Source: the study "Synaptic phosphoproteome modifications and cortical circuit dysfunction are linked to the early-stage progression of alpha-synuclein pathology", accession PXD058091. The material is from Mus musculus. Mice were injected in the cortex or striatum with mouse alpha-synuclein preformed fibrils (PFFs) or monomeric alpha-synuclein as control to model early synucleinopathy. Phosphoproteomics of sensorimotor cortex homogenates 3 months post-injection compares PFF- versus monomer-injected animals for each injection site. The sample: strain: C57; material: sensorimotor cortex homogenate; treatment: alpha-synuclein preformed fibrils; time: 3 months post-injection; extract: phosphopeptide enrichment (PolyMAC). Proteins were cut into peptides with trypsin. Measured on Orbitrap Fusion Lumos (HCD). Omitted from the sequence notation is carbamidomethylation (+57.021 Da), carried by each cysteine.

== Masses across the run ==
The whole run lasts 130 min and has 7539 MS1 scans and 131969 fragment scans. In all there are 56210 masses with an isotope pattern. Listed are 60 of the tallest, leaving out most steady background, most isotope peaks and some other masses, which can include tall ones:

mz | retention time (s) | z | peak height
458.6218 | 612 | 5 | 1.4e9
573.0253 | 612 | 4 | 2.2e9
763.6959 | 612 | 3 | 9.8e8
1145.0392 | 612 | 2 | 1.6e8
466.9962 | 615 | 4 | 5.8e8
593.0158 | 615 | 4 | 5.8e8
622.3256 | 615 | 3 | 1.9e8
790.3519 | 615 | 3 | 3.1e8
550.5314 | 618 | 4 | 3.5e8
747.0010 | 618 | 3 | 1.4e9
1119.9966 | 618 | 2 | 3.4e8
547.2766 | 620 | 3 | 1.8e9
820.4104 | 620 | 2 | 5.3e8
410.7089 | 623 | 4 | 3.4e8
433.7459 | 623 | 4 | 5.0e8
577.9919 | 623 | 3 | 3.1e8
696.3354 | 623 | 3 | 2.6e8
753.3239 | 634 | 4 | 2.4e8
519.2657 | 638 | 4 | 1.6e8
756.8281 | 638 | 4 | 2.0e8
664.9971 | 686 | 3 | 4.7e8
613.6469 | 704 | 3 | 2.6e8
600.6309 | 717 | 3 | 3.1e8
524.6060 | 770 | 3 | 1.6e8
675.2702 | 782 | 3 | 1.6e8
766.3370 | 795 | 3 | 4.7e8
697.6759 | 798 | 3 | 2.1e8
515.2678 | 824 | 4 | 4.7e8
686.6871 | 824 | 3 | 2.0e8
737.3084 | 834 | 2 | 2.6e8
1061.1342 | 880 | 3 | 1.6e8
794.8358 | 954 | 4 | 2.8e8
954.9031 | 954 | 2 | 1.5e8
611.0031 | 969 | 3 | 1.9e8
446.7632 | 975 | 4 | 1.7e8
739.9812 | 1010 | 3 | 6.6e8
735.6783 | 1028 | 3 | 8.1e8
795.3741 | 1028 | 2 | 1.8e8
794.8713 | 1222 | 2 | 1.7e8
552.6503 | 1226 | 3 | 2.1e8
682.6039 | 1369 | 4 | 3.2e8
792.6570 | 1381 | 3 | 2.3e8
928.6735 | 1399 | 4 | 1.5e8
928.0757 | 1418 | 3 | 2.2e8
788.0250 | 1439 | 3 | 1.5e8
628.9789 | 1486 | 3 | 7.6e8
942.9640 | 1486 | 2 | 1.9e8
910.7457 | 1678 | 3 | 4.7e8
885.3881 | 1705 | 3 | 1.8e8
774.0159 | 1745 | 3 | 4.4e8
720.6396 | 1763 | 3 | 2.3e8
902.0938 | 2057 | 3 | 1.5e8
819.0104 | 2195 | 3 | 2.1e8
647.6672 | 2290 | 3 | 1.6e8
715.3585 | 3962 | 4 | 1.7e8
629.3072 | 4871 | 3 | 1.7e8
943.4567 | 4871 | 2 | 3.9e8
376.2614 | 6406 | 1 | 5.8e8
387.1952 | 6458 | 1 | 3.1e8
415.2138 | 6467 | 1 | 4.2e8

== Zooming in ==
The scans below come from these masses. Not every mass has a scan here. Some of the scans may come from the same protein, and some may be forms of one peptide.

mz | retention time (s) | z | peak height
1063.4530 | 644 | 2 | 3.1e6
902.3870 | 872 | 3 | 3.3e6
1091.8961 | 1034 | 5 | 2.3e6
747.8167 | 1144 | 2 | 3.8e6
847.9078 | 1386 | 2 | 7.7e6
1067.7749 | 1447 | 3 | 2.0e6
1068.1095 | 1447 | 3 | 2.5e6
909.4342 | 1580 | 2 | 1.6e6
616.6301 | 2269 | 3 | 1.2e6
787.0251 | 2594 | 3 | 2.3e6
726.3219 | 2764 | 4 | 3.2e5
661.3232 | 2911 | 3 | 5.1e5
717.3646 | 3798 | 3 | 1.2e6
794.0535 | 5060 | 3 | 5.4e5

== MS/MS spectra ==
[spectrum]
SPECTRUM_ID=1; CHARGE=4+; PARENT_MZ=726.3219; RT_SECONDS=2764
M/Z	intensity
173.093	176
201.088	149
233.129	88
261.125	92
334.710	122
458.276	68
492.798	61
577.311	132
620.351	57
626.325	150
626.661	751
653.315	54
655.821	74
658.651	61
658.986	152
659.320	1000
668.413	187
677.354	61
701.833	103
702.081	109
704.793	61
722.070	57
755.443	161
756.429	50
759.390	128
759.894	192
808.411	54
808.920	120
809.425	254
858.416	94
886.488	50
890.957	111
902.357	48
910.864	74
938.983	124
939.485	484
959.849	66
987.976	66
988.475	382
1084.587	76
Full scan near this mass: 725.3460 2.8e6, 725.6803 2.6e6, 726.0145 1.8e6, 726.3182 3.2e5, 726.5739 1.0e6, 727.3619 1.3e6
Annotation: y14-18^2+ isotope (759.894) | y6 (668.413) | y7 (755.443) | y14-18^2+ (759.390) | y6^2+ (334.710) | precursor-98^4+ isotope (702.081) | precursor-98^4+ (701.833) | b16-98^2+ (910.864) | y4 (458.276) | b16^2+ (959.849) | y9^2+ (492.798) | precursor-17^4+ (722.070)
Rank 1: DDDSDVHS(+79.97)PRYSFSDDTKSPLSVPR (speculative, 20%) / DDDSDVHSPRYS(+79.97)FSDDTKSPLSVPR (speculative, 15%) / DDDSDVHSPRYSFS(+79.97)DDTKSPLSVPR (speculative, 10%) / DDDS(+79.97)DVHSPRYSFSDDTKSPLSVPR (speculative, 5%) / none of these (tentative, 50%)
The site of the modification is ambiguous.

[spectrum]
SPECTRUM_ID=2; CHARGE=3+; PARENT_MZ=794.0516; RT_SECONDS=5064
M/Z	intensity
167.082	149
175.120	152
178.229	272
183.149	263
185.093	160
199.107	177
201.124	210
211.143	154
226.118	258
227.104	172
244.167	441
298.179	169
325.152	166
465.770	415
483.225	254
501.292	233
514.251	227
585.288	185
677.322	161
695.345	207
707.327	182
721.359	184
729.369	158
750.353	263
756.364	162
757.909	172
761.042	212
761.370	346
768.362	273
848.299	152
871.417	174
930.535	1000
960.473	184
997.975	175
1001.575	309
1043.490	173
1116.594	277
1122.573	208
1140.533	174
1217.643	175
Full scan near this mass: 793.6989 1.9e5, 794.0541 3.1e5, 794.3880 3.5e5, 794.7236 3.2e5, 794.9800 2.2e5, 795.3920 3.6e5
Annotation: y8 (930.535) | y2 (244.167) | y8^2+ (465.770) | y9 (1001.575) | y10 (1116.594) | b9-98 (768.362) | b6-98 (483.225) | y9^2+ (501.292) | internal-PLSTD (514.251) | internal-PLSTDA (585.288) | y11 (1217.643) | y14^2+ (757.909) | internal-PLS (298.179) | b4-98 (325.152)
Rank 1: S(+79.97)APSSAPSTPLSTDAPEFLSIPK (tentative, 40%) / SAPS(+79.97)SAPSTPLSTDAPEFLSIPK (speculative, 15%) / SAPSS(+79.97)APSTPLSTDAPEFLSIPK (speculative, 15%) / SAPSSAPS(+79.97)TPLSTDAPEFLSIPK (speculative, 10%) / none of these (speculative, 20%)
The site of the modification is ambiguous.

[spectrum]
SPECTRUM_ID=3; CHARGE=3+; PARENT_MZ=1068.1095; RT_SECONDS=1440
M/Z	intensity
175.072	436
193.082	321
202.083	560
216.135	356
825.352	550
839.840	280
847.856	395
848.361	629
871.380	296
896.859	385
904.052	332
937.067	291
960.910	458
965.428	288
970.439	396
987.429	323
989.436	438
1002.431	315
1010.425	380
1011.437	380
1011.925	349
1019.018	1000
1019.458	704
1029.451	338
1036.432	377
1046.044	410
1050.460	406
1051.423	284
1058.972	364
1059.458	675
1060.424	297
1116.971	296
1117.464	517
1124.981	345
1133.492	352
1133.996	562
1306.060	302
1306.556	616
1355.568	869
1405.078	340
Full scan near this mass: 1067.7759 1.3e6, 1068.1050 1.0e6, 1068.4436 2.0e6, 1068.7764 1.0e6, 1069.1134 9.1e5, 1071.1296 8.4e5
Annotation: b26-98^2+ (1355.568) | b16-98^2+ isotope (848.361) | b25-98^2+ isotope (1306.556) | b21-98^2+ isotope (1133.996) | b8-98 (825.352) | b20^2+ isotope (1117.464) | b18-98^2+ (960.910) | y2-18 (175.072) | b10-98 (1050.460) | b16-98^2+ (847.856) | b16^2+ (896.859) | b19-98^2+ (1011.437) | b2 (216.135) | b21-98^2+ (1133.492) | y2 (193.082) | b25-98^2+ (1306.060) | b19^2+ (1060.424) | b20^2+ (1116.971) | b19-18^2+ (1051.423) | b15^2+ (839.840)
Rank 1: SKSDNSS(+79.97)HPQKDDGDNPETIMSSGNVNSSS via the M+1 peak (speculative, 30%) / SKS(+79.97)DNSSHPQKDDGDNPETIMSSGNVNSSS via the M+1 peak (speculative, 25%) / SKSDNS(+79.97)SHPQKDDGDNPETIMSSGNVNSSS via the M+1 peak (speculative, 25%) / SKS(+79.97)DNSSHPQKDDGDNPETIMSSGN(+0.98)VNSSS (speculative, 10%) / none of these (speculative, 10%)

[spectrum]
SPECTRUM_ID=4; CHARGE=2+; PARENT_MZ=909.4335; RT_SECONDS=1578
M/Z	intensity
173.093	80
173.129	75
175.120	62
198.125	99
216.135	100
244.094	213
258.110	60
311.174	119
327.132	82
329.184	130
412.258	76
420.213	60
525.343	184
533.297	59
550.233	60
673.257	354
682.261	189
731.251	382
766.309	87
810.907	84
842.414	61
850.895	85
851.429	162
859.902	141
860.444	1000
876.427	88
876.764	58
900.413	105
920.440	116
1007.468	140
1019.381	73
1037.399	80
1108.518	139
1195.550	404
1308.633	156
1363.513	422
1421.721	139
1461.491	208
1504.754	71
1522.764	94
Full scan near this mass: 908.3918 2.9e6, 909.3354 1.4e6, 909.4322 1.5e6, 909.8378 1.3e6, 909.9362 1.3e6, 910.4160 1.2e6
Annotation: precursor-98^2+ (860.444) | y13 (1195.550) | b5-98 (525.343) | y14 (1308.633) | y11 (1007.468) | y12 (1108.518) | y15 (1421.721) | y10 (920.440) | y2-18 (216.135) | b2-98 (198.125) | y16 (1522.764) | b4-98 (412.258) | y16-18 (1504.754) | y4 (420.213) | y5 (533.297)
Rank 1: S(+79.97)KTLLSTSGGSADIDASK (firm, 98%)

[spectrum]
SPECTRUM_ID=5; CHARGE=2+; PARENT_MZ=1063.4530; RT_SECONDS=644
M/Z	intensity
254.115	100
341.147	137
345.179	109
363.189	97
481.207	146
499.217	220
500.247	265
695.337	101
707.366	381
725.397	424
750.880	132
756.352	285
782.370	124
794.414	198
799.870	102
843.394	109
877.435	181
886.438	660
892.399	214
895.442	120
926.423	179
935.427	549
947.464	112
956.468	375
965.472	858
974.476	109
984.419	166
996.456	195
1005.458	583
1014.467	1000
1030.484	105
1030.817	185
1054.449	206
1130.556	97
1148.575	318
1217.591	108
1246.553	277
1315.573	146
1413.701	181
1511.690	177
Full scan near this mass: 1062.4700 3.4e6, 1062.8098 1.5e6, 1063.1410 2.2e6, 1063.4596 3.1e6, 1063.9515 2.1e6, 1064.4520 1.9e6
Annotation: precursor-98^2+ (1014.467) | y17-98^2+ (935.427) | y6 (725.397) | y10-98 (1148.575) | y13-98^2+ (756.352) | y10 (1246.553) | y4 (500.247) | b6-18 (499.217) | y7 (892.399) | precursor-18^2+ (1054.449) | y7-98 (794.414) | y13-98 (1511.690) | y17^2+ (984.419) | y11-98 (1315.573) | b9-98 (782.370) | y3-18 (345.179) | y14-98^2+ (799.870) | b8-18 (695.337) | y3 (363.189)
Rank 1: GTPSSSPVS(+79.97)PQES(+79.97)PKHESK (firm, 99%)

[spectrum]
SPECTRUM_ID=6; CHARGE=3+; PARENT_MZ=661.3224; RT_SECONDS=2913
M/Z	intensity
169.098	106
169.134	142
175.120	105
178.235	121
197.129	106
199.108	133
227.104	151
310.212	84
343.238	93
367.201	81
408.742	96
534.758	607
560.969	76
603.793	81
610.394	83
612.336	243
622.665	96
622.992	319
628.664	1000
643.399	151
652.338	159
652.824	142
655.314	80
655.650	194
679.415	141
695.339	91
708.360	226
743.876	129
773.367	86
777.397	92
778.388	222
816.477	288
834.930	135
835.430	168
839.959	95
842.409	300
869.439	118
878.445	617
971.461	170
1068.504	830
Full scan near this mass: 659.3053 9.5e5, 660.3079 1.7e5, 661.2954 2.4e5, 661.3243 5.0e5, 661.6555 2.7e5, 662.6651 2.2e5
Annotation: precursor-98^3+ (628.664) | y8 (1068.504) | y15-98^2+ (878.445) | y8^2+ (534.758) | y6 (842.409) | b8-98 (816.477) | y11^2+ (708.360) | y13-98^2+ (778.388) | precursor-17^3+ (655.650) | y7 (971.461) | y14-98^2+ isotope (835.430) | internal-PE (227.104) | b7-98 (679.415) | y14-98^2+ (834.930) | b2-17 (199.108) | y12^2+ (743.876) | internal-AP (169.098) | y1 (175.120) | b8-98^2+ (408.742) | b7 (777.397) | y5 (695.339) | b13^2+ (773.367) | precursor-18^3+ (655.314)
Rank 1: KSLS(+79.97)APLHPEFEEVYR (firm, 98%)

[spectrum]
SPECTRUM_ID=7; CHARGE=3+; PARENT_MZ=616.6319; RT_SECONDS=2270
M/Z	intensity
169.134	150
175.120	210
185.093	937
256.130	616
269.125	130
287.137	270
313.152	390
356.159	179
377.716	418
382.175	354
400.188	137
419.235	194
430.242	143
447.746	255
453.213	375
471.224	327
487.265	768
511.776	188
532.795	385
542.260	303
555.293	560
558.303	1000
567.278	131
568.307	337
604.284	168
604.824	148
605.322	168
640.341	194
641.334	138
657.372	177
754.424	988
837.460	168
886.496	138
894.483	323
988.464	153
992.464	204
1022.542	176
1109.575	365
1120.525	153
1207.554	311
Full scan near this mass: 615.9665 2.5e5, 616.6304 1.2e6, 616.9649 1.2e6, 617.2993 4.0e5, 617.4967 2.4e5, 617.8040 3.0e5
Annotation: y6 (558.303) | y8 (754.424) | b2 (185.093) | y5 (487.265) | b3 (256.130) | y13-98^2+ (555.293) | y8^2+ (377.716) | b4 (313.152) | b6-18 (453.213) | y13-98 (1109.575) | b5-18 (382.175) | b6 (471.224) | y10-98 (894.483) | y13 (1207.554) | b7 (542.260) | internal-AAGS (287.137) | y10-98^2+ (447.746) | y1 (175.120) | y10 (992.464) | y9-98^2+ (419.235) | y7-17 (640.341) | y12-98^2+ (511.776) | y7 (657.372) | y12-98 (1022.542) | y13^2+ (604.284) | y14-98^2+ isotope (605.322) | y9-98 (837.460) | y12 (1120.525) | y14-98^2+ (604.824) | y4 (430.242) | b8 (641.334) | b5 (400.188)
Rank 1: (+42.01)-AAAGSAAVSGAGT(+79.97)PVAGPTGR (firm, 99%)

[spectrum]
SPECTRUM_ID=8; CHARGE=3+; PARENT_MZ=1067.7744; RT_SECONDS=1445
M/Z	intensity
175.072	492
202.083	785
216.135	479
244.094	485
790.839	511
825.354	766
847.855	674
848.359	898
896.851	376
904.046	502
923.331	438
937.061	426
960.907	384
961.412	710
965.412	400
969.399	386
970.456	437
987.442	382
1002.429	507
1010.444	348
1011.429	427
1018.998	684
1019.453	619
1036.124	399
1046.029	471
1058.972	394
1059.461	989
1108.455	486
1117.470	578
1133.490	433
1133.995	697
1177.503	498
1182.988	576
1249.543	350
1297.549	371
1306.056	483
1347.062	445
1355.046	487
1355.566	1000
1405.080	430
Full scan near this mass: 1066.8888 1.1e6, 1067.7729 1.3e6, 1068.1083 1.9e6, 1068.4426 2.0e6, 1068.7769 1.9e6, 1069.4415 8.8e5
Annotation: b16-98^2+ isotope (848.359) | b8-98 (825.354) | b18-98^2+ isotope (961.412) | b21-98^2+ isotope (1133.995) | b16-98^2+ (847.855) | b15-98^2+ (790.839) | y2-18 (175.072) | b25^2+ (1355.046) | b20-17^2+ (1108.455) | b25-98^2+ (1306.056) | b2 (216.135) | b8 (923.331) | b21-98^2+ (1133.490) | b19-98^2+ (1011.429) | y10 (969.399) | b18-98^2+ (960.907) | b16^2+ (896.851)
Rank 1: SKS(+79.97)DNSSHPQKDDGDNPETIMSSGNVNSSS (speculative, 30%) / SKSDNS(+79.97)SHPQKDDGDNPETIMSSGNVNSSS (speculative, 30%) / SKSDNSS(+79.97)HPQKDDGDNPETIMSSGNVNSSS (speculative, 25%) / none of these (speculative, 15%)
The site of the modification is ambiguous.

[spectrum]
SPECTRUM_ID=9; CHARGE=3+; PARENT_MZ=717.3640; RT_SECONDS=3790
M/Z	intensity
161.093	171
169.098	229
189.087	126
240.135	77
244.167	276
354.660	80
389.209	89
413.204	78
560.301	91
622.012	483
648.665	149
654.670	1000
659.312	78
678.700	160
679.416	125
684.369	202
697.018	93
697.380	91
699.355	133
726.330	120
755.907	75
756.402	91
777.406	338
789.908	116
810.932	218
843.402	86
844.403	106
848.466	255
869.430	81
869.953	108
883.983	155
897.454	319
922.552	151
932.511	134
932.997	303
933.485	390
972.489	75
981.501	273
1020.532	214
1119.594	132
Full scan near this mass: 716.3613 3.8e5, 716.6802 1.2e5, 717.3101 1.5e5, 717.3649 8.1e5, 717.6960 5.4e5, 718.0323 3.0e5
Annotation: y19^3+ (654.670) | y8 (933.485) | y6 (777.406) | y17^2+ (897.454) | y2 (244.167) | y19^2+ (981.501) | y17-98^2+ (848.466) | internal-PA (169.098) | y9 (1020.532) | a2 (161.093) | y18-98^2+ (883.983) | y9-98 (922.552) | y19-98^2+ (932.511) | y10 (1119.594) | b2 (189.087) | y14^2+ (789.908) | y10^2+ (560.301) | y6^2+ (389.209) | y19-18^2+ (972.489)
Rank 1: TSPAGGTWSSVVSGVPRLS(+79.97)PK (good, 90%)

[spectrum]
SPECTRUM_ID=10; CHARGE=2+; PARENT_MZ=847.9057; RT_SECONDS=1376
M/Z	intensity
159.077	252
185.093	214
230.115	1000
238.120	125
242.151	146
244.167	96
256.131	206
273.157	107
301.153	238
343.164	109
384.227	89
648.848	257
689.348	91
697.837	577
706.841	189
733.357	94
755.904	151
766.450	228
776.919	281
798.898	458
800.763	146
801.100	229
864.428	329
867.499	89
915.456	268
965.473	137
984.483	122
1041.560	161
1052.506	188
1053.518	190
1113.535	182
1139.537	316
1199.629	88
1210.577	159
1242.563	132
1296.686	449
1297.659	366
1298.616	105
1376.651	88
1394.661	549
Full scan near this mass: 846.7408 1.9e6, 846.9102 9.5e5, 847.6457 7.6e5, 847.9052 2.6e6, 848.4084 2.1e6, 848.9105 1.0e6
Annotation: b3 (230.115) | y14^2+ (697.837) | y14 (1394.661) | y14-98 (1296.686) | y8 (864.428) | y11 (1139.537) | y14-98^2+ (648.848) | b2 (159.077) | b4 (301.153) | y8-98 (766.450) | internal-PS (185.093) | internal-APS (256.131) | y10 isotope (1053.518) | y10 (1052.506) | y11-98 (1041.560) | y12 (1210.577) | y9 (965.473) | internal-APS-18 (238.120) | internal-PSAS (343.164) | a4 (273.157) | y2 (244.167) | y15^2+ (733.357) | y4-98 (384.227) | y9-98 (867.499) | y13-98 (1199.629) | y14-18 (1376.651)
Rank 1: SAAAPSASSTPTAIAS(+79.97)PK (firm, 98%)

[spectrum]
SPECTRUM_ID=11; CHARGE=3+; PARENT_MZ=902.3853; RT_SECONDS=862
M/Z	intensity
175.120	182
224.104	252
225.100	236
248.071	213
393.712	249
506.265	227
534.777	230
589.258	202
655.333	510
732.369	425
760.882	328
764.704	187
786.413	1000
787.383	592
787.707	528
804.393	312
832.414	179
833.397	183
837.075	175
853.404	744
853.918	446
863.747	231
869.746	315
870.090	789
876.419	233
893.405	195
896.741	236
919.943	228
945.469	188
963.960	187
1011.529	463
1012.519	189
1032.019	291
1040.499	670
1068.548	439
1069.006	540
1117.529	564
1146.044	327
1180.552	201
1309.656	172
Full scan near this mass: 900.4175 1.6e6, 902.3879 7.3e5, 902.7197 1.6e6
Annotation: y7 (786.413) | y24^2+ (1040.499) | y26^2+ (1117.529) | y25^2+ (1069.006) | y14^2+ (655.333) | y10 (1011.529) | y11 (1068.548) | y16^2+ (732.369) | y17^2+ (760.882) | y27^2+ (1146.044) | y18^2+ (804.393) | y7^2+ (393.712) | y20^2+ (876.419) | y11^2+ (534.777) | y21^2+ (919.943) | y10^2+ (506.265) | b2 (248.071) | y28-98^2+ (1180.552) | y1 (175.120) | y14 (1309.656)
Rank 1: SCS(+79.97)GPGPGSSSGSGPGPGSGPGAPAADKER (good, 95%)

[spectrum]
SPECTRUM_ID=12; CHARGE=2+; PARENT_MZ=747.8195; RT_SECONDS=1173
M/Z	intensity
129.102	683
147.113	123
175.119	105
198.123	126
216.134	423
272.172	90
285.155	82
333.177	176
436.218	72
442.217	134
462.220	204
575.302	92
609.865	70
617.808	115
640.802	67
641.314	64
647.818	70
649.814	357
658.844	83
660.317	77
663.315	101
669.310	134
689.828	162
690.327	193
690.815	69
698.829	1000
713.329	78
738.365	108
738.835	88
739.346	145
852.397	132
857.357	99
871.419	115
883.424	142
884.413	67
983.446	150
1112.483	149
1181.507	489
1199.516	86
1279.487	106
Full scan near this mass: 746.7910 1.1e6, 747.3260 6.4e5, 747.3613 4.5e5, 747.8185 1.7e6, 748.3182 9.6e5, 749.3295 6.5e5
Annotation: precursor-98^2+ (698.829) | y1-18 (129.102) | y10-98 (1181.507) | b2 (216.134) | y4 (462.220) | y3 (333.177) | y8 (983.446) | y9 (1112.483) | y7 (852.397) | b2-18 (198.123) | y1 (147.113) | y6 (738.365) | y10 (1279.487) | y5 (575.302) | b3-98 (285.155)
Rank 1: SKS(+79.97)EMNYIEGEK (good, 95%)

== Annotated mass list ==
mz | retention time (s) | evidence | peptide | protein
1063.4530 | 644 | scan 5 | GTPSSSPVS(+79.97)PQES(+79.97)PKHESK | Sorbs1
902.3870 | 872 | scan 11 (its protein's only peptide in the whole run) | SCS(+79.97)GPGPGSSSGSGPGPGSGPGAPAADKER | Abtb3 (rests on one peptide)
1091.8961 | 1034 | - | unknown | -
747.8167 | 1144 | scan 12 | SKS(+79.97)EMNYIEGEK | Sorbs1
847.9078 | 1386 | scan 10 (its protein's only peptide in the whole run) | SAAAPSASSTPTAIAS(+79.97)PK | Gabra3 (rests on one peptide)
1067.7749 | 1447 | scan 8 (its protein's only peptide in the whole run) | SKS(+79.97)DNSSHPQKDDGDNPETIMSSGNVNSSS (site uncertain) | S1pr1 (rests on one peptide)
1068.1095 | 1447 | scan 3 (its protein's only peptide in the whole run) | SKSDNSS(+79.97)HPQKDDGDNPETIMSSGNVNSSS via the M+1 peak (modification uncertain) | S1pr1 (rests on one peptide)
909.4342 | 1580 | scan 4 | S(+79.97)KTLLSTSGGSADIDASK | Lrrc8b
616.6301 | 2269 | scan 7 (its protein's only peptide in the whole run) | (+42.01)-AAAGSAAVSGAGT(+79.97)PVAGPTGR | Snapin (rests on one peptide)
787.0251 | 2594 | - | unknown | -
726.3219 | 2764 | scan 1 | DDDSDVHS(+79.97)PRYSFSDDTKSPLSVPR (only a guess) | Sorbs1, if the peptide is right
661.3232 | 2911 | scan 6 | KSLS(+79.97)APLHPEFEEVYR | Ccdc92
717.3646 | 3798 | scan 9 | TSPAGGTWSSVVSGVPRLS(+79.97)PK | Atxn2
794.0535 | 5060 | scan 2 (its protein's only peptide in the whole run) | S(+79.97)APSSAPSTPLSTDAPEFLSIPK (only a guess) | Pitpnc1, if the peptide is right (rests on one peptide)

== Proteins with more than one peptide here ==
- Scans 5 and 12: 2 peptides of Sorbin and SH3 domain-containing protein 1 (Sorbs1, Q62417). These scans cover residues 50-68 and 268-279 of its 1290 residues. Scan 1 may belong here too.